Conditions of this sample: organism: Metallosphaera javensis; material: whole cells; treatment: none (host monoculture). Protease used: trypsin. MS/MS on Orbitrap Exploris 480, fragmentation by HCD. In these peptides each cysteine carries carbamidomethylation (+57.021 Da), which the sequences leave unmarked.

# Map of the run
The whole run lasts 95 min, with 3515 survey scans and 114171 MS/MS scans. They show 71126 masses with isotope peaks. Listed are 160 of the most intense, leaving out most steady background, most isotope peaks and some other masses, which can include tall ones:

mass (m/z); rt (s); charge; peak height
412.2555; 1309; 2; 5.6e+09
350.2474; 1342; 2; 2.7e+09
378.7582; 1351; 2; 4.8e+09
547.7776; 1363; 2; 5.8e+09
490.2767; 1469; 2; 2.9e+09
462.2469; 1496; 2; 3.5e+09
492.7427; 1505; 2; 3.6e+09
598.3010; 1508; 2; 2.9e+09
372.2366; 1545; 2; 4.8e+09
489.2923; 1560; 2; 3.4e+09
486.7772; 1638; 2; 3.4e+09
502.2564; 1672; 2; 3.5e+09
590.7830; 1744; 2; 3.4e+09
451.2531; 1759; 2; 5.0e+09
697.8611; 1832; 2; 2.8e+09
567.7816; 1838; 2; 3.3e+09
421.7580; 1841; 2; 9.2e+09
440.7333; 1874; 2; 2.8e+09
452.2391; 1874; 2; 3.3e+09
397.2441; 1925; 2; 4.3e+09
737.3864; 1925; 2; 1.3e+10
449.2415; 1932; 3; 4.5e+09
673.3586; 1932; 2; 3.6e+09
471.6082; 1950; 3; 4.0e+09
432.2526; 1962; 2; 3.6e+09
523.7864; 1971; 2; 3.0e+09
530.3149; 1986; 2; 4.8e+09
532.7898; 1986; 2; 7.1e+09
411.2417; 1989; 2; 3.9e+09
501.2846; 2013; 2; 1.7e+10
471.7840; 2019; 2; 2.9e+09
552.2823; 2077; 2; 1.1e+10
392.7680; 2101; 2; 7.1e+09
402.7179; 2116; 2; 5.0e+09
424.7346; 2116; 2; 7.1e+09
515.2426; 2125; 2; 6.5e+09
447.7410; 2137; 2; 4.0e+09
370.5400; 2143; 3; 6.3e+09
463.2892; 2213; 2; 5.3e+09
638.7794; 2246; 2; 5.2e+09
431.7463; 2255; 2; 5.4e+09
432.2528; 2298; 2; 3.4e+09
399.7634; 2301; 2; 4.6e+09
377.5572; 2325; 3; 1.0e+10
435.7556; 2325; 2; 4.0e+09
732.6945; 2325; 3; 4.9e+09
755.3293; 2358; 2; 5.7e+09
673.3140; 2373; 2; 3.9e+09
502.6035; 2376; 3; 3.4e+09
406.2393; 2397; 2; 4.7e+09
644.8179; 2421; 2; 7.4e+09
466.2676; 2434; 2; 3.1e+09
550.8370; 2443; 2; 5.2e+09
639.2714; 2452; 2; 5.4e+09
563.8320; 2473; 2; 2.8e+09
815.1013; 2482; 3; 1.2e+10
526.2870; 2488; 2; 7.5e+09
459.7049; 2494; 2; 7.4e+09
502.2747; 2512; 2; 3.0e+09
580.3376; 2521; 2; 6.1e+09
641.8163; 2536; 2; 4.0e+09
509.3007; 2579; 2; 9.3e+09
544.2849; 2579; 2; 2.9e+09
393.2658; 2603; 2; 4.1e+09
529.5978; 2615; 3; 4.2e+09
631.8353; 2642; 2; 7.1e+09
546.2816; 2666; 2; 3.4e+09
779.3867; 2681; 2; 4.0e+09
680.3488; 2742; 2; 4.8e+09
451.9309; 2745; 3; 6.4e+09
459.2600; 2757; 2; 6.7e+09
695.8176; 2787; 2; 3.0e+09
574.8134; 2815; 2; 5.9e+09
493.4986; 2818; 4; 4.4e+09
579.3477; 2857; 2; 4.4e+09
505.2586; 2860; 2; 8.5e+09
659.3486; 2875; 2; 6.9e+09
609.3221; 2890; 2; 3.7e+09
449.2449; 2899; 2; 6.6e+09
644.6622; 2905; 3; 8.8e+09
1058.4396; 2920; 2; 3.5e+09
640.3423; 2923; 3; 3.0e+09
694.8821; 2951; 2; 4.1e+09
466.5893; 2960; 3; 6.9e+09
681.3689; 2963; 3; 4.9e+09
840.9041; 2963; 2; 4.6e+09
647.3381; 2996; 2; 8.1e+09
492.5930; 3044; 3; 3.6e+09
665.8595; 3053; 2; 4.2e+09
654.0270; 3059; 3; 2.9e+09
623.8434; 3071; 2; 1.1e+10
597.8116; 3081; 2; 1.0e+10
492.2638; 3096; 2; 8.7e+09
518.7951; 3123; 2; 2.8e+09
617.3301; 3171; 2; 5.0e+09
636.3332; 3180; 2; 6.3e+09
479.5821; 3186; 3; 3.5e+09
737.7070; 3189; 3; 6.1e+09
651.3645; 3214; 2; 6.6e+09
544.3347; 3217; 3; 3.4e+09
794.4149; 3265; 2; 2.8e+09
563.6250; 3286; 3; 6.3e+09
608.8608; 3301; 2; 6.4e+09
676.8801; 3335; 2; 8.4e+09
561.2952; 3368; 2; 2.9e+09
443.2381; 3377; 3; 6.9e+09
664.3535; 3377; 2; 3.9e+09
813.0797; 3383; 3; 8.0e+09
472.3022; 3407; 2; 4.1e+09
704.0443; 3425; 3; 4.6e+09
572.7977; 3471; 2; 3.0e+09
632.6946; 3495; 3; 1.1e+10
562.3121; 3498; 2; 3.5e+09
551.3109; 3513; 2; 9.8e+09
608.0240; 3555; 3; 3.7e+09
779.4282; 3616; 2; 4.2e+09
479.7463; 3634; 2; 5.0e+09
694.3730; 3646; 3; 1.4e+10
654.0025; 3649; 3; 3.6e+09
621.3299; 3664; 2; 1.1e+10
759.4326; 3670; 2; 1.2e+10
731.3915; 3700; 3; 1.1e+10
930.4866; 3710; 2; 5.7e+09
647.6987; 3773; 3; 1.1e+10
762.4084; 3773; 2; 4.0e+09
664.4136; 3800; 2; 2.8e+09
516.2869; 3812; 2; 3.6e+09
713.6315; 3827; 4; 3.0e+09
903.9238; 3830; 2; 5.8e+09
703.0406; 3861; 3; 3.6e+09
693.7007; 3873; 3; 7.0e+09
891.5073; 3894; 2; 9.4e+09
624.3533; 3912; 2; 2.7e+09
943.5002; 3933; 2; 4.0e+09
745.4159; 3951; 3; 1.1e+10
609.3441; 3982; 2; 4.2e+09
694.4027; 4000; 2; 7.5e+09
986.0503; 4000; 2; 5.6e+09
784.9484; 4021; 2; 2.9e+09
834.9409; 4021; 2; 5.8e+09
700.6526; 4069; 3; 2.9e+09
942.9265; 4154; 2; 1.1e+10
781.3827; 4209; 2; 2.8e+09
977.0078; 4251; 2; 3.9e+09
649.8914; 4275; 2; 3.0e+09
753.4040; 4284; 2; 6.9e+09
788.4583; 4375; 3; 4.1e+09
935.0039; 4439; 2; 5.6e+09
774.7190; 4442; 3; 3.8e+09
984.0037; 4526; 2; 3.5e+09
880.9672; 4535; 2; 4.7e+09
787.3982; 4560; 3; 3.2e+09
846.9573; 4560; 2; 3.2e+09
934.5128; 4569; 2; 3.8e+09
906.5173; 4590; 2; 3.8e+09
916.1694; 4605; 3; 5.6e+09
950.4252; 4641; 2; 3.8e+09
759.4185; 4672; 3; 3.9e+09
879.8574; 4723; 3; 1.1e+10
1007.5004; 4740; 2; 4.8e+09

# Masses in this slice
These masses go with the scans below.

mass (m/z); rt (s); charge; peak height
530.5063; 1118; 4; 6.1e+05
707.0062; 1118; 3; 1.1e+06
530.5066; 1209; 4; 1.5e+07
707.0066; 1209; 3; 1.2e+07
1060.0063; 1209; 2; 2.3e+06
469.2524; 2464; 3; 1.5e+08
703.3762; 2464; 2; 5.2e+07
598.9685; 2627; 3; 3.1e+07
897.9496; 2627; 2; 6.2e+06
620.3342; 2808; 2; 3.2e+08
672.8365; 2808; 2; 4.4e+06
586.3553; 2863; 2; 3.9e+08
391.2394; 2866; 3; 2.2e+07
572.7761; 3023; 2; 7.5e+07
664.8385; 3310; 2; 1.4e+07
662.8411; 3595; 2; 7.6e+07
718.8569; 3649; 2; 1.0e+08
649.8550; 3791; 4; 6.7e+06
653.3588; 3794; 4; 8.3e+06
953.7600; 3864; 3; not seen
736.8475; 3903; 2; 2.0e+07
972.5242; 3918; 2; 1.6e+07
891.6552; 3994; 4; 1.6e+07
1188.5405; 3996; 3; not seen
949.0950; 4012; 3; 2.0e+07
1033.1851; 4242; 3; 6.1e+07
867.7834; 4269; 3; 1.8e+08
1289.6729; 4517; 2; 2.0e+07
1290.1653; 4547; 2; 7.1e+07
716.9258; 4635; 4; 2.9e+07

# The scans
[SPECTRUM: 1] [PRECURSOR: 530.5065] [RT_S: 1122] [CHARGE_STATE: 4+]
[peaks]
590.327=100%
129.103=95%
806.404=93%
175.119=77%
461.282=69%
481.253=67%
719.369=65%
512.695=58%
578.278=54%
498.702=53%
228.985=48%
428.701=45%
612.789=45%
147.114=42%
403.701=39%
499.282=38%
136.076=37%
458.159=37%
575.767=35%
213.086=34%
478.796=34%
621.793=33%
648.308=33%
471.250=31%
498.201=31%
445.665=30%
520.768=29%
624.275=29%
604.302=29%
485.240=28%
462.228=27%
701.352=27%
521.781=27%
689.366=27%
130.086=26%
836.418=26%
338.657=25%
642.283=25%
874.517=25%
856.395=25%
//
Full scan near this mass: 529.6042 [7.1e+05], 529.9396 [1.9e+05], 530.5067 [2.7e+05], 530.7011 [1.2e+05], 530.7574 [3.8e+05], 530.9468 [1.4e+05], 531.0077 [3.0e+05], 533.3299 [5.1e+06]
Fragment matches: 147.114 y1 +K, 461.282 y4 +ASR, 590.327 y5 +E, 719.369 y6 +E, 806.404 y7 +S, 403.701 y7 2+, 575.767 y11 2+, 481.253 b5, 856.395 b8 +PDY, 428.701 b8 2+, 485.240 b9 2+ +I, 520.768 b10 2+ +A, 578.278 b11 2+ +D, 621.793 b12 2+ +S, 129.103 y1-H2O, 130.086 y1-NH3, 701.352 y6-H2O, 338.657 b7-NH3 2+, 612.789 b12-H2O 2+, 648.308 b13-H2O 2+, 213.086 internal PD, 136.076 imm Y
Candidate peptides:
* KGTGHPDYIADSASEEASRK (99%)

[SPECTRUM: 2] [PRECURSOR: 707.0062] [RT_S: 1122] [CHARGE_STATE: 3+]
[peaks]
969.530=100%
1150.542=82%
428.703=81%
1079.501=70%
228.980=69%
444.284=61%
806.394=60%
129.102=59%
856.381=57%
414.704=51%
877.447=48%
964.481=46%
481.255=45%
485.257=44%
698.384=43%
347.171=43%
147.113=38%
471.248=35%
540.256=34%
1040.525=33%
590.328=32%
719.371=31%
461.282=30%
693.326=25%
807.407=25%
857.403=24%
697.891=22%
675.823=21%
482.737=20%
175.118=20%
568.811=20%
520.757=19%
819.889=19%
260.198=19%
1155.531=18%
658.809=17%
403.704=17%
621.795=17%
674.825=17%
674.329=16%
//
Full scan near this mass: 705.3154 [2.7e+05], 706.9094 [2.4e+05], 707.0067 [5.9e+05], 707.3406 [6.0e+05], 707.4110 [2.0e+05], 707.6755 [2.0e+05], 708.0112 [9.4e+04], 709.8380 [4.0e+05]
The same neutral mass as scan 1, at another charge and at about the same time. Shared peaks include that scan's b10 2+, b12 2+, y1, y4, y5, y6, y7 and y7 2+.
Fragment matches: 147.113 y1 +K, 461.282 y4 +ASR, 590.328 y5 +E, 719.371 y6 +E, 806.394 y7 +S, 403.704 y7 2+, 877.447 y8 +A, 964.481 y9 +S, 482.737 y9 2+, 1079.501 y10 +D, 540.256 y10 2+, 1150.542 y11 +A, 819.889 y15 2+, 481.255 b5, 693.326 b7 +PD, 347.171 b7 2+, 856.381 b8 +Y, 428.703 b8 2+, 1040.525 b10 +IA, 520.757 b10 2+, 1155.531 b11 +D, 621.795 b12 2+ +S, 129.102 y1-H2O
Candidate peptides:
* KGTGHPDYIADSASEEASRK (99%)

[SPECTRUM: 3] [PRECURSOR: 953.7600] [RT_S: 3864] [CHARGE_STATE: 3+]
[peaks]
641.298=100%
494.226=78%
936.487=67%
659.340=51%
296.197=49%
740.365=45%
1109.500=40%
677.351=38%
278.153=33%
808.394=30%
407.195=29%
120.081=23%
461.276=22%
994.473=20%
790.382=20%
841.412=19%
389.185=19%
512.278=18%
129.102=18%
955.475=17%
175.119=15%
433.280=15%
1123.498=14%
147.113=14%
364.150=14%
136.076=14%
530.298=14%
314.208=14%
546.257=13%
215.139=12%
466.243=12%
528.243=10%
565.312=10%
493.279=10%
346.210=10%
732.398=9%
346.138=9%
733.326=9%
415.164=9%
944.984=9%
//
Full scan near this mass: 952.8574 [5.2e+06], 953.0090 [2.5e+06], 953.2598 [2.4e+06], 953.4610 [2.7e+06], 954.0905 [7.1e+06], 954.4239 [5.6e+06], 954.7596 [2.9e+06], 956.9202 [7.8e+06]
Fragment matches: 175.119 y1 +R, 466.243 y3 +YQ, 565.312 y4 +V, 808.394 y6 +NE, 994.473 y7 +W, 1109.500 y8 +D, 1123.498 b9, 790.382 y6-H2O, 415.164 internal PMAD, 120.081 imm F, 136.076 imm Y
Candidate peptides:
* M[Oxidation]EEELKEAFPMADNVDWNEVYQR (85%)
* MEEELKEAFPM[Oxidation]ADNVDWNEVYQR (5%)
The doubt is over which residue is modified.

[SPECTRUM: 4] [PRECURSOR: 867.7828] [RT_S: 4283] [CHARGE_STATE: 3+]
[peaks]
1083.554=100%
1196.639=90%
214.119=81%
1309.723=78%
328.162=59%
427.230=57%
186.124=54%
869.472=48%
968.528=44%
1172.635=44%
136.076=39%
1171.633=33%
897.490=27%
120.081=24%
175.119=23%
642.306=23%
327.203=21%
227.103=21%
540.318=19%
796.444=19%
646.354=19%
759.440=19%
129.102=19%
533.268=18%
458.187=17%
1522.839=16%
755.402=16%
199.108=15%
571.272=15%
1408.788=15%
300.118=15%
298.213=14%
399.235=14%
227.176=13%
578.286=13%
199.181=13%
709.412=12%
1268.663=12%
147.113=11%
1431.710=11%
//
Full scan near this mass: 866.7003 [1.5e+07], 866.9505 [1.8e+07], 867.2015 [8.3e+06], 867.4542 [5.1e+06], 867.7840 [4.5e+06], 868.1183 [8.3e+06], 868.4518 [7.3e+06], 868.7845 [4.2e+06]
Fragment matches: 175.119 y1 +R, 533.268 y5, 646.354 y6 +I, 759.440 y7 +L, 1171.633 y11, 227.103 b2 +PE, 199.108 a2, 120.081 imm F, 136.076 imm Y, 1172.635 y11 13C
Candidate peptides:
* PEFVQFHPTALYPSDILISEAAR (85%)
* something unlisted (15%)

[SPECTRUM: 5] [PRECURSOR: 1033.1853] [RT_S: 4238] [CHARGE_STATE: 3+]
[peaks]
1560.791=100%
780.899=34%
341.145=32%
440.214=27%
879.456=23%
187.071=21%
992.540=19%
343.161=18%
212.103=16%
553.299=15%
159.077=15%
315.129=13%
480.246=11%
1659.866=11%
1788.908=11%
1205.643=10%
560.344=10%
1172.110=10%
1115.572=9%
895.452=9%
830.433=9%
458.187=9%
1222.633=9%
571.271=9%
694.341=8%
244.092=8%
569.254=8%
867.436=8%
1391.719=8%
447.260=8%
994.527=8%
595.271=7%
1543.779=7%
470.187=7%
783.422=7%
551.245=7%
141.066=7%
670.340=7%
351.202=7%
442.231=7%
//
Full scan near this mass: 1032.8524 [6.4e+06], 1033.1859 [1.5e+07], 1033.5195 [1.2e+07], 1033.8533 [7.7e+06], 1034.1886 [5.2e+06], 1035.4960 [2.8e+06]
Fragment matches: 351.202 y3 +GFK, 480.246 y4 +E, 595.271 y5 +D, 694.341 y6 +V, 879.456 y8 +GK, 992.540 y9 +L, 1205.643 y11 +NV, 1560.791 y14 +PEE, 780.899 y14 2+, 1659.866 y15 +V, 830.433 y15 2+, 1788.908 y16 +E, 1115.572 y20 2+, 1172.110 y21 2+ +I, 1391.719 y25 2+, 187.071 b2 +GE, 315.129 b3 +Q, 1543.779 y14-NH3, 159.077 a2, 212.103 internal PN, 244.092 internal NE, 341.145 internal PNE, 343.161 internal NEV, 440.214 internal PNEV, 442.231 internal LDNV, 458.187 internal DNVE, 470.187 internal PEEN, 553.299 internal PNEVI, 569.254 internal PEENV
Candidate peptides:
* GEQPNEVILDNVEVPEENVLGKVDEGFK picked at isotope +1 (99%)

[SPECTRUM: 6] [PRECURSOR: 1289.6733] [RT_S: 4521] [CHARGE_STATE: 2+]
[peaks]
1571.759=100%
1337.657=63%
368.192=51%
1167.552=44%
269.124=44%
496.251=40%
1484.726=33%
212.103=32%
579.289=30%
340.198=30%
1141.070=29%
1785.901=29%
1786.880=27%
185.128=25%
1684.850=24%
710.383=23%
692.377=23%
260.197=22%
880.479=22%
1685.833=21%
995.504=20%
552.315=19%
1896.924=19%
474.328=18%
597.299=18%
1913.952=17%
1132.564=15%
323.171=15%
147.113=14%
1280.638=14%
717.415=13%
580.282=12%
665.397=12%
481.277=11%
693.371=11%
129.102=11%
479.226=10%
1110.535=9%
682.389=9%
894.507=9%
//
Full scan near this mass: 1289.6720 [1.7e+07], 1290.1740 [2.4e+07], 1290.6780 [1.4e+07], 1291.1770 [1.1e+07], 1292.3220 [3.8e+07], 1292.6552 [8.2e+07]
Fragment matches: 147.113 y1 +K, 260.197 y2 +L, 474.328 y4 +TI, 717.415 y6 +NE, 880.479 y7 +Y, 995.504 y8 +D, 1110.535 y9 +D, 1167.552 y10 +G, 1280.638 y11 +L, 1337.657 y12 +G, 1484.726 y13 +F, 1571.759 y14 +S, 1684.850 y15 +I, 1785.901 y16 +T, 1913.952 y17 +Q, 1141.070 y21 2+, 185.128 b2 +IA, 665.397 b7, 894.507 b9 +QT, 129.102 y1-H2O, 1896.924 y17-NH3, 1132.564 y21-NH3 2+, 212.103 internal PN, 269.124 internal PNG, 368.192 internal PNGV, 496.251 internal PNGVQ, 597.299 internal PNGVQT
Candidate peptides:
* IAIPNGVQTISFGLGDDYNETILK (99%)

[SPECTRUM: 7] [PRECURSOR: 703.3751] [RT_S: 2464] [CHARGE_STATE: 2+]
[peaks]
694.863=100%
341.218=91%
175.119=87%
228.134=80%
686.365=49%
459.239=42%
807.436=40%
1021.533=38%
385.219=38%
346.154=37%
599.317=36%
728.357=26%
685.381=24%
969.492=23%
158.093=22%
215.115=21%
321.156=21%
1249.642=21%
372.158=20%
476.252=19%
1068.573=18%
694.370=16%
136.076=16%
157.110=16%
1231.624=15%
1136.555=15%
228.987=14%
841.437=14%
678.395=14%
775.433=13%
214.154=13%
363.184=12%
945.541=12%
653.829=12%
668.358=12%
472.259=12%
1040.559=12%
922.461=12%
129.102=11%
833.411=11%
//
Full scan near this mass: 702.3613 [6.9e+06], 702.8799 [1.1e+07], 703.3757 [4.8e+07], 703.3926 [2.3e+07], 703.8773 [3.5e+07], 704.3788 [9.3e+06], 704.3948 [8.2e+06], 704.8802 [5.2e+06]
Fragment matches: 175.119 y1 +R, 678.395 y5, 807.436 y6 +E, 922.461 y7 +D, 1021.533 y8 +V, 1136.555 y9 +D, 1249.642 y10 +L, 385.219 b3 +RLD, 599.317 b5 +VD, 728.357 b6 +E, 841.437 b7 +I, 969.492 b8 +Q, 1068.573 b9 +V, 1231.624 b10 +Y, 157.110 y1-H2O, 158.093 y1-NH3, 321.156 y2-NH3, 476.252 b8-H2O 2+, 694.370 parent-H2O 2+, 694.863 parent-NH3 2+, 228.134 internal QV, 341.218 internal IQV, 136.076 imm Y
Candidate peptides:
* RLDVDEIQVYR (99%)

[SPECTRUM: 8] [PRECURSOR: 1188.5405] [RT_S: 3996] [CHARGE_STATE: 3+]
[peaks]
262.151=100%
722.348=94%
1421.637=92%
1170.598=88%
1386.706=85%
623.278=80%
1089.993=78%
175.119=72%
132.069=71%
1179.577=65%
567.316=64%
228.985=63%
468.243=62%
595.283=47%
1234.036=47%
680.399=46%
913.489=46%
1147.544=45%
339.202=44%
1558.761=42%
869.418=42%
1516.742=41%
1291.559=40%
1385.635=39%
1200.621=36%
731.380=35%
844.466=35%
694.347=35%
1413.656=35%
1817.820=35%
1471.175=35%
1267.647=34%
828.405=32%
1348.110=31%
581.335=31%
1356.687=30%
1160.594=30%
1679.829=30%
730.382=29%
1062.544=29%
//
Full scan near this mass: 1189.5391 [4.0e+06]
Fragment matches: 175.119 y1 +R, 828.405 y6, 1200.621 y9 +TEK[Methyl], 1356.687 y11 +GV, 1516.742 y12 +C, 1089.993 y17 2+, 1234.036 y20 2+ +SSN, 1291.559 y21 2+ +D, 1348.110 y22 2+ +I, 1421.637 y23 2+ +F, 1471.175 y24 2+ +V, 623.278 b6, 722.348 b7 +V, 869.418 b8 +F, 1385.635 b13, 595.283 a6
Candidate peptides:
* GEVEAHVFIDSSNPNCQYCGVTEK[Methyl]FMEFVR (30%)
* GEVEAHVFIDSSNPNCQYCGVTE[Methyl]KFMEFVR (10%)
* something unlisted (60%)
The doubt is over which residue is modified.

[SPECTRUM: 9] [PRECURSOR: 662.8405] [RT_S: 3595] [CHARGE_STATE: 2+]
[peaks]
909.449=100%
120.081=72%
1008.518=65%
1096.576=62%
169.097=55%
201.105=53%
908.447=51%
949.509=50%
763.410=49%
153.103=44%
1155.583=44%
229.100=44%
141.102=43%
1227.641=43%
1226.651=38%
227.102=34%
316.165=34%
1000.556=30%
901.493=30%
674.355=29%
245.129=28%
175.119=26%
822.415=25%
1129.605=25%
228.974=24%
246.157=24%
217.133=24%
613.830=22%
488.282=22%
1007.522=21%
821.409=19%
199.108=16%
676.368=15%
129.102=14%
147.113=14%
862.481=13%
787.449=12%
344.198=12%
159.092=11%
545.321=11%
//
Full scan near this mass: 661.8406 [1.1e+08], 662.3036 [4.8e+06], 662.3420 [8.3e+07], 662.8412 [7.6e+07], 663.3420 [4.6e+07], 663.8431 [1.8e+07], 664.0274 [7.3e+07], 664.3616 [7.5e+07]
Fragment matches: 175.119 y1 +R, 676.368 y6, 763.410 y7 +S, 862.481 y8 +V, 949.509 y9 +S, 1096.576 y10 +F, 229.100 b2 +PM, 201.105 a2, 120.081 imm F
Candidate peptides:
* PMFSVSGFVTPR (99%)

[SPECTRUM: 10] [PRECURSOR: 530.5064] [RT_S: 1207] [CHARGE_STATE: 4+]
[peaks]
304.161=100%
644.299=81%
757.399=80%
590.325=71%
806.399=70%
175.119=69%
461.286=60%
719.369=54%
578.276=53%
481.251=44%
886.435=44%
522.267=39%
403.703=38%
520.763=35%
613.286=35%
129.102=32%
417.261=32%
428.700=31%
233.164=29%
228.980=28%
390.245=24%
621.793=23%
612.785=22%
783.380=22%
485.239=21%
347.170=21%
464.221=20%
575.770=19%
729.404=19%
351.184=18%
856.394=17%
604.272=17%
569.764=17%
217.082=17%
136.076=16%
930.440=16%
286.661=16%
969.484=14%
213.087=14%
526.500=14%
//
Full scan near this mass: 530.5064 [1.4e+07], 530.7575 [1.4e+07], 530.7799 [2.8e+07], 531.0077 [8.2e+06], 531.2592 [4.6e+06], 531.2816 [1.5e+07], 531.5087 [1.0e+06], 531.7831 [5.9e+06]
The same neutral mass as scan 2, at another charge. Shared peaks include that scan's b8 2+, b10 2+, b12 2+, y4, y5, y6, y7 and y7 2+.
Fragment matches: 390.245 y3 +SRK, 461.286 y4 +A, 590.325 y5 +E, 719.369 y6 +E, 806.399 y7 +S, 403.703 y7 2+, 575.770 y11 2+, 481.251 b5, 347.170 b7 2+ +PD, 856.394 b8 +Y, 428.700 b8 2+, 969.484 b9 +I, 485.239 b9 2+, 520.763 b10 2+ +A, 578.276 b11 2+ +D, 621.793 b12 2+ +S, 129.102 y1-H2O, 286.661 y5-H2O 2+, 351.184 y6-H2O 2+, 464.221 b5-NH3, 569.764 b11-NH3 2+, 612.785 b12-H2O 2+, 613.286 b12-NH3 2+, 213.087 internal PD, 217.082 internal SE, 136.076 imm Y
Candidate peptides:
* KGTGHPDYIADSASEEASRK (99%)

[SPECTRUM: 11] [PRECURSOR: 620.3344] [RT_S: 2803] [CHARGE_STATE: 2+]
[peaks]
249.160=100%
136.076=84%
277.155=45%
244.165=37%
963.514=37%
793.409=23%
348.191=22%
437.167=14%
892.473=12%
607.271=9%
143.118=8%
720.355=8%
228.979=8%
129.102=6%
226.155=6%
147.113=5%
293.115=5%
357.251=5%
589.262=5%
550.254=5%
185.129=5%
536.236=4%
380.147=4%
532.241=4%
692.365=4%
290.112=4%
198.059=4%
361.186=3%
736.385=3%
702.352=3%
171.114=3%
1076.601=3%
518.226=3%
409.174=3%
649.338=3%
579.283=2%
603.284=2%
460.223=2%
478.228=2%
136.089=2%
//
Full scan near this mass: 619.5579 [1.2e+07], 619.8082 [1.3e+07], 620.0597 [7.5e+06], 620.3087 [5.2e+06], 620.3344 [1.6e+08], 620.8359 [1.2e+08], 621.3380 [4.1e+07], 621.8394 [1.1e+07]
Fragment matches: 147.113 y1 +K, 244.165 y2 +P, 357.251 y3 +I, 736.385 y6 +SYE, 793.409 y7 +G, 892.473 y8 +V, 963.514 y9 +A, 1076.601 y10 +I, 277.155 b2 +YI, 348.191 b3 +A, 129.102 y1-H2O, 226.155 y2-H2O, 249.160 a2, 143.118 internal AV-CO, 171.114 internal AV, 185.129 internal IA, 293.115 internal YE, 380.147 internal SYE, 437.167 internal GSYE, 136.076 imm Y
Candidate peptides:
* YIAVGSYEIPK (99%)

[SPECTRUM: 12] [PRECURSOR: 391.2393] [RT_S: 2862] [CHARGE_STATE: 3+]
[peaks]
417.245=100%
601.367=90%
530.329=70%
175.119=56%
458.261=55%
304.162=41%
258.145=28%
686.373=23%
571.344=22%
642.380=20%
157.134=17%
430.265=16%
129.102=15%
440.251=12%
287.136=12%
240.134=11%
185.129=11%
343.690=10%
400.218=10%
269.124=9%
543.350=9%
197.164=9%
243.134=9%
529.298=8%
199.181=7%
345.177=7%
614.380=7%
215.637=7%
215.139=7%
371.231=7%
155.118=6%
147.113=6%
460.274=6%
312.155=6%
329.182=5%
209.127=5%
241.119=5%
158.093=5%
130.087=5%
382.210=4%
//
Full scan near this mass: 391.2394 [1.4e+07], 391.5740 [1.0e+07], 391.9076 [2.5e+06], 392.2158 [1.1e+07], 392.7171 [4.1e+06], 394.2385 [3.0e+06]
Fragment matches: 175.119 y1 +R, 304.162 y2 +E, 417.245 y3 +L, 209.127 y3 2+, 530.329 y4 +L, 601.367 y5 +A, 258.145 b2 +KE, 345.177 b3 +S, 458.261 b4 +I, 571.344 b5 +I, 642.380 b6 +A, 158.093 y1-NH3, 287.136 y2-NH3, 400.218 y3-NH3, 240.134 b2-H2O, 241.119 b2-NH3, 440.251 b4-H2O, 430.265 a4, 543.350 a5, 157.134 internal IA-CO, 185.129 internal IA, 215.139 internal LE-CO, 243.134 internal LE
Candidate peptides:
* KESIIALLER (99%)

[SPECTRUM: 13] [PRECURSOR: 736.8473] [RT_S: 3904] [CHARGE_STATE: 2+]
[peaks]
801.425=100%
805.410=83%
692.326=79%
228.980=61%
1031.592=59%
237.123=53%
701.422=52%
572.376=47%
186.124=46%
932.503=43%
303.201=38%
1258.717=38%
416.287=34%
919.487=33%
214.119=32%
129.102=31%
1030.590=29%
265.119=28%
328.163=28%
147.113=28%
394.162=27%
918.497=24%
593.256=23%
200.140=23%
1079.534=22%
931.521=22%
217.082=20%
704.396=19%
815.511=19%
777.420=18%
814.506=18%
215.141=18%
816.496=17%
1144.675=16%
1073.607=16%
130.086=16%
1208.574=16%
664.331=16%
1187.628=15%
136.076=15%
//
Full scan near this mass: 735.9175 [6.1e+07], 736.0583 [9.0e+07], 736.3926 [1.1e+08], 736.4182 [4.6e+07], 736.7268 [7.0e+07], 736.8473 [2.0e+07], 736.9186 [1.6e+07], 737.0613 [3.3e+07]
Fragment matches: 801.425 y7, 1079.534 y9 +FM, 1208.574 y10 +E, 265.119 b2 +TY, 394.162 b3 +E, 237.123 a2, 136.076 imm Y
Candidate peptides:
* TYEFMPPEVFGR (90%)
Likely also present: KGDEYVIITDGSNLEGVLGVK/3 at m/z 736.06, with 147.113 y1, 186.124 b2, 303.201 y3, 416.287 y4, 572.376 y6, 593.256 b5, 692.326 b6, 701.422 y7, 805.410 b7, 814.506 y8, 918.497 b8, 1187.628 y12

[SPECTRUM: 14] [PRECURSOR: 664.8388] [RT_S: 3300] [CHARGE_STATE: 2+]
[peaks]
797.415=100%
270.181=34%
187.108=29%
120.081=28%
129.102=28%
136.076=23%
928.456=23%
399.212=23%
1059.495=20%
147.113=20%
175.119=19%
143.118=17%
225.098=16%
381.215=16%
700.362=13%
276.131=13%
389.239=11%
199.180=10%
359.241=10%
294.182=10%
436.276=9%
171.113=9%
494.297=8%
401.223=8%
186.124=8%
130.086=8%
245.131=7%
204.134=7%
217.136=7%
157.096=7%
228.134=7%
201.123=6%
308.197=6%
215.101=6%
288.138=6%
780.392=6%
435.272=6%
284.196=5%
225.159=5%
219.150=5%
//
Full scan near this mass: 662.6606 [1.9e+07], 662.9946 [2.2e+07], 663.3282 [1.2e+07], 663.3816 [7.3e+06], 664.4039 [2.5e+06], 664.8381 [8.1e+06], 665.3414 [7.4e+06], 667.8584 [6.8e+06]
Fragment matches: 175.119 y1 +R, 359.241 y3 +AL, 700.362 y6 +PED, 797.415 y7 +P, 399.212 y7 2+, 928.456 y8 +M, 1059.495 y9 +M, 157.096 b2 +GV, 270.181 b3 +I, 401.223 b4 +M, 780.392 y7-NH3, 129.102 a2, 217.136 internal IM-CO, 245.131 internal IM
Candidate peptides:
* GVIMMPPEDALR (99%)

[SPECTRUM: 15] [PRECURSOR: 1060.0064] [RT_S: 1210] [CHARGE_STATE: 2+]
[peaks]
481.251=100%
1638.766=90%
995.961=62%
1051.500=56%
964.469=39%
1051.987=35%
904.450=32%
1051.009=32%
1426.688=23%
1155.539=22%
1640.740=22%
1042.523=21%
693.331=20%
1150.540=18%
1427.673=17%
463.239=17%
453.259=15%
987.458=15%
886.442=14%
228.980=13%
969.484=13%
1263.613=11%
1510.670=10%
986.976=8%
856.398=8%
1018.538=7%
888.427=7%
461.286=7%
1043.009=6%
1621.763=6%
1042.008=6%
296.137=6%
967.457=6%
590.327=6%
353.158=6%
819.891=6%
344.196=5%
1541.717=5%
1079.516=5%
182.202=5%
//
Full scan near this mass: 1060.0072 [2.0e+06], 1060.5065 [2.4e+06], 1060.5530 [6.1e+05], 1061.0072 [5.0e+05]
The same neutral mass as scan 1, in a different charge state. Shared peaks include scan 1's b5, b8, y4 and y5.
Fragment matches: 461.286 y4, 590.327 y5 +E, 964.469 y9, 1079.516 y10 +D, 1150.540 y11 +A, 1263.613 y12 +I, 1426.688 y13 +Y, 1541.717 y14 +D, 1638.766 y15 +P, 819.891 y15 2+, 888.427 y16 2+ +H, 967.457 y18 2+ +TG, 995.961 y19 2+ +G, 344.196 b4, 481.251 b5 +H, 693.331 b7 +PD, 856.398 b8 +Y, 969.484 b9 +I, 1155.539 b11 +AD, 1621.763 y15-NH3, 987.458 y19-NH3 2+, 463.239 b5-H2O, 1640.740 b16-H2O, 453.259 a5, 1051.009 parent-H2O 2+, 1051.500 parent-NH3 2+, 296.137 internal TGH, 353.158 internal GTGH
Candidate peptides:
* KGTGHPDYIADSASEEASRK (99%)

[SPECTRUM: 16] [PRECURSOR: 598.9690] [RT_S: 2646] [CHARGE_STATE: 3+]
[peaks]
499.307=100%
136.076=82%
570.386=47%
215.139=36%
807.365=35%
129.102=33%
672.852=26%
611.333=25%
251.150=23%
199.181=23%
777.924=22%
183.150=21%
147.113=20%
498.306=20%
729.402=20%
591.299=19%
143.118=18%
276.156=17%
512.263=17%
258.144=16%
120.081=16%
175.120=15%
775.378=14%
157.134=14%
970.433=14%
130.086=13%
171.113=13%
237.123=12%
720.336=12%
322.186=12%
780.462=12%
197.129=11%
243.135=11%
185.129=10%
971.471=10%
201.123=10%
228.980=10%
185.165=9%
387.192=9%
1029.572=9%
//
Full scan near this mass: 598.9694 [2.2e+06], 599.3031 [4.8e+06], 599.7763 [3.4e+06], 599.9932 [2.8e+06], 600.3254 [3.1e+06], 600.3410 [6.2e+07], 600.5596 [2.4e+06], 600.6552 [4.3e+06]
Fragment matches: 147.113 y1 +K, 276.156 y2 +E, 591.299 y5 +SVE, 720.336 y6 +E, 970.433 y8 +YS, 251.150 b2 +LH, 512.263 b4 +NF, 611.333 b5 +V, 129.102 y1-H2O, 130.086 y1-NH3, 258.144 y2-H2O, 387.192 y3-H2O, 120.081 imm F, 136.076 imm Y
Candidate peptides:
* LHNFVLTYSESVEEK (99%)

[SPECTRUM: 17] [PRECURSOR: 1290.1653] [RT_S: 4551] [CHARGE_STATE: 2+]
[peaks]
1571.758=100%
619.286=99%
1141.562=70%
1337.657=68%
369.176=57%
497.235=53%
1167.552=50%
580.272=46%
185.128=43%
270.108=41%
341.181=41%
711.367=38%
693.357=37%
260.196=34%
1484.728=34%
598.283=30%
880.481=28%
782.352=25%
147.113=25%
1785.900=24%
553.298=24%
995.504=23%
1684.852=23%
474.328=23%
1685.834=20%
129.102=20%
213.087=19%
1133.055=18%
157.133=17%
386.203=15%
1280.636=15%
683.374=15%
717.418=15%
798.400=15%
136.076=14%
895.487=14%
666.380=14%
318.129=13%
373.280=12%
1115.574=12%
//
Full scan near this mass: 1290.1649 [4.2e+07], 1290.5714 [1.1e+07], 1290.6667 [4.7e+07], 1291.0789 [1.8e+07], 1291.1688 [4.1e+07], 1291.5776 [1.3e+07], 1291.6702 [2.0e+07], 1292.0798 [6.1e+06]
Relative to scan 6, the neutral mass is about 0.98 Da heavier. Shared peaks include that scan's y8, y10, y11, y12, y13, y14, y15 and y16. Moved by the same mass, divided by the ion's charge: that scan's b7 to 666.380, b9 to 895.487, y21 2+ to 1141.562.
Fragment matches: 147.113 y1 +K, 260.196 y2 +L, 373.280 y3 +I, 474.328 y4 +T, 717.418 y6 +NE, 880.481 y7 +Y, 995.504 y8 +D, 1167.552 y10 +GD, 1280.636 y11 +L, 1337.657 y12 +G, 1484.728 y13 +F, 1571.758 y14 +S, 1684.852 y15 +I, 1785.900 y16 +T, 1141.562 y21 2+, 185.128 b2 +IA, 666.380 b7, 895.487 b9 +QT, 129.102 y1-H2O, 1133.055 y21-NH3 2+, 157.133 a2, 213.087 internal PN[Deamidated], 270.108 internal PN[Deamidated]G, 369.176 internal PN[Deamidated]GV, 386.203 internal GVQT, 497.235 internal PN[Deamidated]GVQ, 598.283 internal PN[Deamidated]GVQT, 136.076 imm Y
Candidate peptides:
* IAIPN[Deamidated]GVQTISFGLGDDYNETILK (95%)

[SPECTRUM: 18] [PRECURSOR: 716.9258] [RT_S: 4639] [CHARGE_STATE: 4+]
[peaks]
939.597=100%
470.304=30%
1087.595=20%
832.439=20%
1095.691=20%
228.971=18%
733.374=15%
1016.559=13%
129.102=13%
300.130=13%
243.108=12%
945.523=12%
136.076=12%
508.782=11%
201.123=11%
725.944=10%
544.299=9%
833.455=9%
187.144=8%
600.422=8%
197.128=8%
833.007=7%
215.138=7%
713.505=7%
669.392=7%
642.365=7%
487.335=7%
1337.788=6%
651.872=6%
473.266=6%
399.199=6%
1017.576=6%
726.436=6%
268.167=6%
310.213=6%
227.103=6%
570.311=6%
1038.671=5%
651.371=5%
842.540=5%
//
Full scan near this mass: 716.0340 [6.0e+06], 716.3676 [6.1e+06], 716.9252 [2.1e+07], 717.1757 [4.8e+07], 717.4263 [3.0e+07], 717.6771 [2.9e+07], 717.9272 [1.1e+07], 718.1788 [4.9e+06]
Fragment matches: 487.335 y4, 600.422 y5 +I, 713.505 y6 +I, 842.540 y7 +E, 939.597 y8 +P, 470.304 y8 2+, 1038.671 y9 +V, 1095.691 y10 +G, 1337.788 y12 +NQ, 669.392 y12 2+, 725.944 y13 2+ +L, 833.007 y15 2+ +TL, 570.311 b5, 733.374 b6 +Y, 832.439 b7 +V, 945.523 b8 +L, 473.266 b8 2+, 1016.559 b9 +A, 508.782 b9 2+, 1087.595 b10 +A, 544.299 b10 2+, 651.371 b12 2+ +LT, 642.365 b12-H2O 2+, 187.144 internal LT-CO, 197.128 internal PV, 215.138 internal LT, 227.103 internal PE, 243.108 internal NQ, 300.130 internal NQG, 399.199 internal NQGV, 136.076 imm Y, 651.872 b12 2+ 13C
Candidate peptides:
* KPVMNYVLAALTLLNQGVPEIIIKAR (99%)

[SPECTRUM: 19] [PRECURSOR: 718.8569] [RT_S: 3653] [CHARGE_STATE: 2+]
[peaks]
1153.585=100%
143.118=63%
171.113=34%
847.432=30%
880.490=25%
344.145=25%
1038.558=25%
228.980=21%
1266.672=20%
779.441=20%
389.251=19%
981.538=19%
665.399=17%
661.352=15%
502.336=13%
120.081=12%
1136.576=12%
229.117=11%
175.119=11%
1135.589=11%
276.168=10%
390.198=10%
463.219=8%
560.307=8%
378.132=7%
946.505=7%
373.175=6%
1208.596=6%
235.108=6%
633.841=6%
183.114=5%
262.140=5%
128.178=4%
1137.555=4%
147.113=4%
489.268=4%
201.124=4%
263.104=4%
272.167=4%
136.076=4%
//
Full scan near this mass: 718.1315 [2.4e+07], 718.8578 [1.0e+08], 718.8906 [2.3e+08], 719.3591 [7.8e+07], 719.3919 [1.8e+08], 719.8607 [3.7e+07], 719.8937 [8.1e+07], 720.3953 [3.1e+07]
Fragment matches: 147.113 y1 +K, 262.140 y2 +D, 390.198 y3 +Q, 489.268 y4 +V, 560.307 y5 +A, 661.352 y6 +T, 847.432 y7 +W, 946.505 y8 +V, 1208.596 y10 +DF, 229.117 b2 +LD, 344.145 b3 +D, 373.175 y3-NH3, 201.124 a2, 378.132 internal DDF, 120.081 imm F
Candidate peptides:
* LDDFVWTAVQDK (99%)

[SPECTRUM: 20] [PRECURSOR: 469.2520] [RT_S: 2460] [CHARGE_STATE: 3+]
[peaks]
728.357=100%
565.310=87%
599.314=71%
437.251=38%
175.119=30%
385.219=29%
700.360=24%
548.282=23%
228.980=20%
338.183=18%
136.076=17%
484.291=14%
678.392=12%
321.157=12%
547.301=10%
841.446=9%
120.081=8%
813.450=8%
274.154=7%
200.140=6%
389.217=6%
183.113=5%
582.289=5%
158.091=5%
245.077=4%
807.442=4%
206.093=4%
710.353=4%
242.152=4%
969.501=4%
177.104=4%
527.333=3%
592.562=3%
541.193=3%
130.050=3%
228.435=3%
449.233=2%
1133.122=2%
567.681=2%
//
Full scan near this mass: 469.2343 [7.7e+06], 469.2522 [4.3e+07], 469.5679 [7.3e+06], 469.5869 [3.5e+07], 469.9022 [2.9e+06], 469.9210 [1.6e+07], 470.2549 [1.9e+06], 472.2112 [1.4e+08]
Same neutral mass as scan 7, in a different charge state and at about the same time. Recurring here: scan 7's b3, b5, b6, b7, b8, y1, y5 and y6.
Fragment matches: 175.119 y1 +R, 338.183 y2 +Y, 437.251 y3 +V, 565.310 y4 +Q, 678.392 y5 +I, 807.442 y6 +E, 385.219 b3 +RLD, 484.291 b4 +V, 599.314 b5 +D, 728.357 b6 +E, 841.446 b7 +I, 969.501 b8 +Q, 158.091 y1-NH3, 321.157 y2-NH3, 547.301 y4-H2O, 548.282 y4-NH3, 582.289 b5-NH3, 710.353 b6-H2O, 700.360 a6, 813.450 a7, 242.152 internal IQ, 245.077 internal DE, 136.076 imm Y
Candidate peptides:
* RLDVDEIQVYR (99%)

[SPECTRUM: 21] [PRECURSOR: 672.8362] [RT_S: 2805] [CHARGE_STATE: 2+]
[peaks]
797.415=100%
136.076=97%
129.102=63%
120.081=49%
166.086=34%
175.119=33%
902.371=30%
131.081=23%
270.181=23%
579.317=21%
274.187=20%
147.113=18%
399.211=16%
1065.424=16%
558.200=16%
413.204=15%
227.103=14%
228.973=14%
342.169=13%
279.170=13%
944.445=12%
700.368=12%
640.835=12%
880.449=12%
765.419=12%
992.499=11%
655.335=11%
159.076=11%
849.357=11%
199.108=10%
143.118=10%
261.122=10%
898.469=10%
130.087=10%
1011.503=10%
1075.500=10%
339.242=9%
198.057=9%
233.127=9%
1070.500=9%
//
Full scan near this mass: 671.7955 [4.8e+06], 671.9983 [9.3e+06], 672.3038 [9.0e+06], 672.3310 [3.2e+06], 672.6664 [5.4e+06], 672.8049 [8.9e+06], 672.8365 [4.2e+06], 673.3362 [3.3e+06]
Relative to scan 14, this peptide measures about 15.99 Da heavier. Shared peaks include that scan's b3, y1, y6, y7 and y7 2+. Moved by the same mass: scan 14's y8 to 944.445, y9 to 1075.500.
Fragment matches: 175.119 y1 +R, 700.368 y6, 797.415 y7 +P, 399.211 y7 2+, 944.445 y8 +M[Oxidation], 1075.500 y9 +M, 270.181 b3 +GVI, 342.169 y6-NH3 2+, 880.449 y8-CH4SO, 129.102 a2, 640.835 parent-CH4SO 2+
Candidate peptides:
* GVIMM[Oxidation]PPEDALR (90%)

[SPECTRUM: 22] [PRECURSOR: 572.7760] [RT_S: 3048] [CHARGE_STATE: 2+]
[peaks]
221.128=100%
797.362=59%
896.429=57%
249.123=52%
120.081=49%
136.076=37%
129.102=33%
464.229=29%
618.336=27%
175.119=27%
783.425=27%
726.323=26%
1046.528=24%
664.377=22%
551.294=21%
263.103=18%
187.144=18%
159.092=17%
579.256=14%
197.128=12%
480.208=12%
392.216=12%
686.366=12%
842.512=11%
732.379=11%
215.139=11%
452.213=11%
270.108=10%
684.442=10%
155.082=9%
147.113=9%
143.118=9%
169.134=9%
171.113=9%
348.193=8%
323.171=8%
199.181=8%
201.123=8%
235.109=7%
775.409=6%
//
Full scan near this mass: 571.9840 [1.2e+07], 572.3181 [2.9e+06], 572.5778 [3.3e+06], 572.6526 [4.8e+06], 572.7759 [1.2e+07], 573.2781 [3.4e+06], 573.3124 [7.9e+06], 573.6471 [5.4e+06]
Fragment matches: 175.119 y1 +R, 464.229 y4 +AMS, 579.256 y5 +D, 726.323 y6 +F, 797.362 y7 +A, 896.429 y8 +V, 249.123 b2 +TF, 348.193 b3 +V, 221.128 a2, 143.118 internal VA-CO, 171.113 internal VA, 235.109 internal FD-CO, 263.103 internal FD, 120.081 imm F
Candidate peptides:
* TFVAFDAMSR (99%)

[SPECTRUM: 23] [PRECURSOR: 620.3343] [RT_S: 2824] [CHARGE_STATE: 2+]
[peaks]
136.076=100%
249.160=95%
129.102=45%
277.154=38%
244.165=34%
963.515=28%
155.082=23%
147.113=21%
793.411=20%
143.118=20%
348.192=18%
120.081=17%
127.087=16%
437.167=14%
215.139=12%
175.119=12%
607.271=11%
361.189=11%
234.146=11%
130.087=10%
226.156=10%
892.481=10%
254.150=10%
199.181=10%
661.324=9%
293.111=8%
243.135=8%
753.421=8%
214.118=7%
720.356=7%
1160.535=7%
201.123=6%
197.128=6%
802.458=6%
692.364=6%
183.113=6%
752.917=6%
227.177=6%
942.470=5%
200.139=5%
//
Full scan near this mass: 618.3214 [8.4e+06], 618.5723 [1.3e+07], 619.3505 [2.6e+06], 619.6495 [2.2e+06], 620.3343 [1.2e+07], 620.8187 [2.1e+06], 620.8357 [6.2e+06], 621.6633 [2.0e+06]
Same precursor as scan 11 and at about the same time. The peaks in common include that scan's b2, b3, y1, y2, y7, y8 and y9.
Fragment matches: 147.113 y1 +K, 244.165 y2 +P, 793.411 y7, 892.481 y8 +V, 963.515 y9 +A, 277.154 b2 +YI, 348.192 b3 +A, 129.102 y1-H2O, 130.087 y1-NH3, 226.156 y2-H2O, 249.160 a2, 215.139 internal EI-CO, 243.135 internal EI, 293.111 internal YE, 437.167 internal GSYE, 136.076 imm Y
Candidate peptides:
* YIAVGSYEIPK (99%)

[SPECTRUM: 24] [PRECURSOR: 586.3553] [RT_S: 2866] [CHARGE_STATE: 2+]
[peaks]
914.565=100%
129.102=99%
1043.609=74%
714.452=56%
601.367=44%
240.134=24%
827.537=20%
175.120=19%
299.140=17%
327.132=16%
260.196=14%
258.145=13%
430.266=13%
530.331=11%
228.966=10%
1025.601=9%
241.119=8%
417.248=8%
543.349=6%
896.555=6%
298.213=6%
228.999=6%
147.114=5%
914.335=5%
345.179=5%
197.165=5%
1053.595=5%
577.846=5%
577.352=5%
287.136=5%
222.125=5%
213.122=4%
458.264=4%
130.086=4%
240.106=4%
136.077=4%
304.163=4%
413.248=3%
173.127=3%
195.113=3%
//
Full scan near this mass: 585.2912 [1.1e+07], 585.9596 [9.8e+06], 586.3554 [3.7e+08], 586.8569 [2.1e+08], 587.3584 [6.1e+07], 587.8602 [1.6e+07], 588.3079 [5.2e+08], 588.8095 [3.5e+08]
Same neutral mass as scan 12, at another charge and at about the same time. Shared peaks include that scan's b2, b3, b4, y1, y2, y3, y4 and y5.
Fragment matches: 175.120 y1 +R, 304.163 y2 +E, 417.248 y3 +L, 530.331 y4 +L, 601.367 y5 +A, 714.452 y6 +I, 827.537 y7 +I, 914.565 y8 +S, 1043.609 y9 +E, 258.145 b2 +KE, 345.179 b3 +S, 458.264 b4 +I, 287.136 y2-NH3, 896.555 y8-H2O, 1025.601 y9-H2O, 240.134 b2-H2O, 241.119 b2-NH3, 430.266 a4, 577.352 parent-H2O 2+, 577.846 parent-NH3 2+, 298.213 internal IIA
Candidate peptides:
* KESIIALLER (99%)

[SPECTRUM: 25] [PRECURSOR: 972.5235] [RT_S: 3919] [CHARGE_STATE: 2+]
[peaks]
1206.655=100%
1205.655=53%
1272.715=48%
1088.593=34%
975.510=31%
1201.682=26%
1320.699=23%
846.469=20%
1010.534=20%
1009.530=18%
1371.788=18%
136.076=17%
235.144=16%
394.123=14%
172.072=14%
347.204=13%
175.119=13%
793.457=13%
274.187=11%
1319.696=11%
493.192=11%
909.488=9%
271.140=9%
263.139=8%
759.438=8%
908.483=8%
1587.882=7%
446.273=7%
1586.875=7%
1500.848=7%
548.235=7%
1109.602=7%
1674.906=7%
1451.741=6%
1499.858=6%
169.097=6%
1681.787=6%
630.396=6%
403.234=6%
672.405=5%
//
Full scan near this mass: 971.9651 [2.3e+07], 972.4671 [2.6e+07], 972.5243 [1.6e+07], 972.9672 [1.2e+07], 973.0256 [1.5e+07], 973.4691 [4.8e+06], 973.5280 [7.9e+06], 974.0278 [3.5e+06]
Fragment matches: 175.119 y1 +R, 274.187 y2 +V, 403.234 y3 +E, 672.405 y6 +GLV, 759.438 y7 +S, 846.469 y8 +S, 975.510 y9 +E, 1088.593 y10 +L, 1201.682 y11 +L, 1272.715 y12 +A, 1371.788 y13 +V, 1586.875 y15 +SQ, 172.072 b2 +GN, 271.140 b3 +V, 1587.882 y15 13C
Candidate peptides:
* GNVSSQVALLESSGLVEVR (99%)

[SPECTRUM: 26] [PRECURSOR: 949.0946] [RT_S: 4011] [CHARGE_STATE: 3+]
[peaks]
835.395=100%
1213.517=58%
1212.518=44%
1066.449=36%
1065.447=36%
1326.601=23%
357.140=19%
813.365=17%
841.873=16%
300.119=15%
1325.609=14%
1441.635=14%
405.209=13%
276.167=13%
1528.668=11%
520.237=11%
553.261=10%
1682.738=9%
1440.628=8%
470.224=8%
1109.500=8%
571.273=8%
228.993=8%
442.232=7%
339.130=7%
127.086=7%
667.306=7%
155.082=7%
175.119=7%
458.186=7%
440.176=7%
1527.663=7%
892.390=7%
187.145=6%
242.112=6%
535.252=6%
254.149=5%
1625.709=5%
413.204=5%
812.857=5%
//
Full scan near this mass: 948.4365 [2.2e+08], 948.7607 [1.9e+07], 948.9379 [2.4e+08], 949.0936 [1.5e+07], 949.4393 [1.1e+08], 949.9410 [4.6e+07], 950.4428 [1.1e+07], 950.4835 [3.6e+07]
Fragment matches: 175.119 y1 +R, 1109.500 y8, 1066.449 b18-H2O 2+
Candidate peptides:
* MEEELKEAFPMADNVDWNEVYQR picked at isotope +2 (30%)
* something unlisted (70%)

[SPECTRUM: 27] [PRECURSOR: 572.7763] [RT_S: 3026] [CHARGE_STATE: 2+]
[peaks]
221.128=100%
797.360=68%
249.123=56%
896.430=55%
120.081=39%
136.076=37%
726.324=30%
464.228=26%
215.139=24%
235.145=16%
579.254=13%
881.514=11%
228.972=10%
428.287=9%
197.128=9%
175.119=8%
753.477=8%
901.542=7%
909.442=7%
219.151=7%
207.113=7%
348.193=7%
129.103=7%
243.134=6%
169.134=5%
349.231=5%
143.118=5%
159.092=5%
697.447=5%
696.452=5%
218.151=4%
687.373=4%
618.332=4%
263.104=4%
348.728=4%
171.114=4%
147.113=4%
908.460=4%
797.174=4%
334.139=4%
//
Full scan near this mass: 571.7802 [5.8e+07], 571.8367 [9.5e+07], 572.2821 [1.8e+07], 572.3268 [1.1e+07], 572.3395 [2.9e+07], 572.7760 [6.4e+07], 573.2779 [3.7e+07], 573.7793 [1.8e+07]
The same precursor as scan 22 and at about the same time. Recurring here: that scan's b2, b3, y1, y4, y5, y6, y7 and y8.
Fragment matches: 175.119 y1 +R, 464.228 y4 +AMS, 579.254 y5 +D, 726.324 y6 +F, 797.360 y7 +A, 896.430 y8 +V, 249.123 b2 +TF, 348.193 b3 +V, 221.128 a2, 143.118 internal VA-CO, 171.114 internal VA, 263.104 internal FD, 334.139 internal AFD, 120.081 imm F
Candidate peptides:
* TFVAFDAMSR (99%)

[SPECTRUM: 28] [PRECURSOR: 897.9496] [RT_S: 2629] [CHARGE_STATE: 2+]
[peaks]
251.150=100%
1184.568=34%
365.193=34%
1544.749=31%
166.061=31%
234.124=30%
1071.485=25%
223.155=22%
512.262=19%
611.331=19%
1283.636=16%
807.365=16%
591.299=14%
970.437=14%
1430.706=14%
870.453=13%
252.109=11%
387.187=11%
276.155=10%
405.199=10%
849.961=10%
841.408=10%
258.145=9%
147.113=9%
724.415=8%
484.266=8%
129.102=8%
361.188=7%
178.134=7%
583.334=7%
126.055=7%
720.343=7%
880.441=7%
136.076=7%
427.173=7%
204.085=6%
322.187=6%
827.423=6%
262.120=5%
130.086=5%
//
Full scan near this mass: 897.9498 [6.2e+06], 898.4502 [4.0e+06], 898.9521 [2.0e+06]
The same neutral mass as scan 16, at another charge and at about the same time. Shared peaks include that scan's b2, b4, b5, y1, y2, y5, y6 and y8.
Fragment matches: 147.113 y1 +K, 276.155 y2 +E, 405.199 y3 +E, 591.299 y5 +SV, 720.343 y6 +E, 970.437 y8 +YS, 1071.485 y9 +T, 1184.568 y10 +L, 1283.636 y11 +V, 1430.706 y12 +F, 1544.749 y13 +N, 841.408 y14 2+ +H, 251.150 b2 +LH, 365.193 b3 +N, 512.262 b4 +F, 611.331 b5 +V, 724.415 b6 +L, 129.102 y1-H2O, 130.086 y1-NH3, 258.145 y2-H2O, 387.187 y3-H2O, 223.155 a2, 484.266 a4, 583.334 a5, 234.124 internal NF-CO, 252.109 internal HN, 262.120 internal NF, 361.188 internal NFV, 136.076 imm Y
Candidate peptides:
* LHNFVLTYSESVEEK (99%)

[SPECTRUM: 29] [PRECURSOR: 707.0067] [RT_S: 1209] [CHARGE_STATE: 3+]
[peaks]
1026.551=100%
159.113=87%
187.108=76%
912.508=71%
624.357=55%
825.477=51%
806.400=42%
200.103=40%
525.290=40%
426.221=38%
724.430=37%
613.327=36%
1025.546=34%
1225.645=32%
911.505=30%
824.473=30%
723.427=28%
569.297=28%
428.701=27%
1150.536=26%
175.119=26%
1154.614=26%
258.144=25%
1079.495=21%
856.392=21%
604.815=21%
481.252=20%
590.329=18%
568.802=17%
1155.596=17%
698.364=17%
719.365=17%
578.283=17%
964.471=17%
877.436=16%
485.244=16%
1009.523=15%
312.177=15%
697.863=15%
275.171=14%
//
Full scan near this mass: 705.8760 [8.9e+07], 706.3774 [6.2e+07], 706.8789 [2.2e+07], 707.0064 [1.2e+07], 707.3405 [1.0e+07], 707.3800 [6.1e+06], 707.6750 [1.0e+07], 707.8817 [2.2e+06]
The same neutral mass as scan 15, at another charge and at about the same time. The peaks in common include scan 15's b5, b8, y5, y9, y10 and y11.
Fragment matches: 590.329 y5, 719.365 y6 +E, 806.400 y7 +S, 877.436 y8 +A, 964.471 y9 +S, 1079.495 y10 +D, 1150.536 y11 +A, 481.252 b5, 856.392 b8 +PDY, 428.701 b8 2+, 485.244 b9 2+ +I, 578.283 b11 2+ +AD
Candidate peptides:
* KGTGHPDYIADSASEEASRK (90%)

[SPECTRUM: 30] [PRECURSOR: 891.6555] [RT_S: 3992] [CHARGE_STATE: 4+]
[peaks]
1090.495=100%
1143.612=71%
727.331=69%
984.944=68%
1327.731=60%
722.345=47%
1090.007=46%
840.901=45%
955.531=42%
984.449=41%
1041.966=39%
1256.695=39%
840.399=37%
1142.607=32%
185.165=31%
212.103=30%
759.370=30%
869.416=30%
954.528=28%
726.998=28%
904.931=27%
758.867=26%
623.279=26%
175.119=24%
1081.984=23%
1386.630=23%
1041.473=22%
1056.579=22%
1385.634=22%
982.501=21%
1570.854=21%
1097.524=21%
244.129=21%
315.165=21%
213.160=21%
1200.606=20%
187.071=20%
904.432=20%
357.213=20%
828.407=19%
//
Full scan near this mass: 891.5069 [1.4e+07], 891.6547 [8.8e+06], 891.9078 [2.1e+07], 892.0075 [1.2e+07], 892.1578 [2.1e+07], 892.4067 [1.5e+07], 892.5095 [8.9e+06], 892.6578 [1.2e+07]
Fragment matches: 175.119 y1 +R, 828.407 y6, 1200.606 y9 +TEK[Methyl], 758.867 y12 2+ +CGV, 840.399 y13 2+ +Y, 904.432 y14 2+ +Q, 984.449 y15 2+ +C, 1041.473 y16 2+ +N, 726.998 y17 3+ +P, 187.071 b2 +GE, 623.279 b6, 722.345 b7 +V, 869.416 b8 +F, 982.501 b9 +I, 1097.524 b10 +D, 1385.634 b13 +SSN, 727.331 y17 3+ 13C, 759.370 y12 2+ 13C, 840.901 y13 2+ 13C, 904.931 y14 2+ 13C, 984.944 y15 2+ 13C, 1041.966 y16 2+ 13C, 1386.630 b13 13C
Candidate peptides:
* GEVEAHVFIDSSNPNCQYCGVTEK[Methyl]FMEFVR (65%)
* GEVEAHVFIDSSNPNCQYCGVTE[Methyl]KFMEFVR (20%)
* something unlisted (15%)
The doubt is over which residue is modified.

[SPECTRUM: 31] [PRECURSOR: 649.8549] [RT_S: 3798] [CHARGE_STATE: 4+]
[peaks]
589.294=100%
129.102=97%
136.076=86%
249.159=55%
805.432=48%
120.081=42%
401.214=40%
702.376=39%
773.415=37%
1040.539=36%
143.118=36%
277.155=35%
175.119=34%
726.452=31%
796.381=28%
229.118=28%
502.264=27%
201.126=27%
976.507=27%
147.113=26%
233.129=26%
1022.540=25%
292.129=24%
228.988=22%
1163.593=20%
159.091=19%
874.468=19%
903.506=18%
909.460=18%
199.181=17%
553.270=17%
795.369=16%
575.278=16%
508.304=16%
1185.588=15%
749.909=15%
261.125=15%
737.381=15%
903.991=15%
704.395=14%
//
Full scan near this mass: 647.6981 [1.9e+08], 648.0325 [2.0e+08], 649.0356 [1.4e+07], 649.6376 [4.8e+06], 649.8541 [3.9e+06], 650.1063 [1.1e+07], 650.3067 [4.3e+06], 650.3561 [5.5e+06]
Fragment matches: 175.119 y1 +R, 401.214 y3 +PE, 502.264 y4 +T, 589.294 y5 +S, 702.376 y6 +L, 773.415 y7 +A, 874.468 y8 +T, 277.155 b2 +LY, 704.395 b6, 805.432 b14 2+, 903.991 b16-NH3 2+, 249.159 a2, 136.076 imm Y
Candidate peptides:
* LYKIGEILGLHEDQLTALSTPER (90%)

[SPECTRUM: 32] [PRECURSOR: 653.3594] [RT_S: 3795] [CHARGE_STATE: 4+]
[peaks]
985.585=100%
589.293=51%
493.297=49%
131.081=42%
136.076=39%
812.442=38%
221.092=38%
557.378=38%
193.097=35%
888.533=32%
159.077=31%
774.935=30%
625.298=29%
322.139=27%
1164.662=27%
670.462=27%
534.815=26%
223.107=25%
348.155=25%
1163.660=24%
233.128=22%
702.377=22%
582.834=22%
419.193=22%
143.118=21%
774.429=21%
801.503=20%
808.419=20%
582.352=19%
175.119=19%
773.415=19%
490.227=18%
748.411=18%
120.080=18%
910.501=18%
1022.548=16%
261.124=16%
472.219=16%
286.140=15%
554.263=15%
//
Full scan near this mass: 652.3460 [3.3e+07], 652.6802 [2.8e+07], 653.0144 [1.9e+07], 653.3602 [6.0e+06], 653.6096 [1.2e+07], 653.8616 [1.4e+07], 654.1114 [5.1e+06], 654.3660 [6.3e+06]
Fragment matches: 175.119 y1 +R, 589.293 y5, 702.377 y6 +L, 773.415 y7 +A, 748.411 b13 2+, 812.442 b14 2+ +Q, 910.501 b16-H2O 2+, 286.140 internal STP, 136.076 imm Y
Candidate peptides:
* LYK[Methyl]IGEILGLHEDQLTALSTPER (15%)
* LYKIGEILGLHED[Methyl]QLTALSTPER (10%)
* LYKIGEILGLHE[Methyl]DQLTALSTPER (5%)
* LYKIGE[Methyl]ILGLHEDQLTALSTPER (5%)
* something unlisted (65%)
The doubt is over which residue is modified.

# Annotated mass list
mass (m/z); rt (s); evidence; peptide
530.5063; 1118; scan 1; KGTGHPDYIADSASEEASRK
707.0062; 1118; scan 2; KGTGHPDYIADSASEEASRK
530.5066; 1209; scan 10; KGTGHPDYIADSASEEASRK
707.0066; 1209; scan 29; KGTGHPDYIADSASEEASRK
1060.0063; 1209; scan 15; KGTGHPDYIADSASEEASRK
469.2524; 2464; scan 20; RLDVDEIQVYR
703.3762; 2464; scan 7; RLDVDEIQVYR
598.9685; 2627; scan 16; LHNFVLTYSESVEEK
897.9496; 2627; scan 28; LHNFVLTYSESVEEK
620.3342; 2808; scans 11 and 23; YIAVGSYEIPK
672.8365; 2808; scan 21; GVIMM[Oxidation]PPEDALR
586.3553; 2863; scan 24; KESIIALLER
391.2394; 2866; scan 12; KESIIALLER
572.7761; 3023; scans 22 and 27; TFVAFDAMSR
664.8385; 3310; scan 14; GVIMMPPEDALR
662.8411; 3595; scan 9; PMFSVSGFVTPR
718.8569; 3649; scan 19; LDDFVWTAVQDK
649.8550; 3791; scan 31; LYKIGEILGLHEDQLTALSTPER
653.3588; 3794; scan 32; LYK[Methyl]IGEILGLHEDQLTALSTPER (only a guess)
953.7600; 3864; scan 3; M[Oxidation]EEELKEAFPMADNVDWNEVYQR (site uncertain)
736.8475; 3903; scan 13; TYEFMPPEVFGR
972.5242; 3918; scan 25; GNVSSQVALLESSGLVEVR
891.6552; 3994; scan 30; GEVEAHVFIDSSNPNCQYCGVTEK[Methyl]FMEFVR (site uncertain)
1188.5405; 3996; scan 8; GEVEAHVFIDSSNPNCQYCGVTEK[Methyl]FMEFVR (only a guess)
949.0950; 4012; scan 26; MEEELKEAFPMADNVDWNEVYQR picked at isotope +2 (only a guess)
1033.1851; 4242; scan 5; GEQPNEVILDNVEVPEENVLGKVDEGFK picked at isotope +1
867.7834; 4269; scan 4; PEFVQFHPTALYPSDILISEAAR
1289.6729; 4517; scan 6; IAIPNGVQTISFGLGDDYNETILK
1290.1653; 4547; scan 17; IAIPN[Deamidated]GVQTISFGLGDDYNETILK
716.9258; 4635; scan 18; KPVMNYVLAALTLLNQGVPEIIIKAR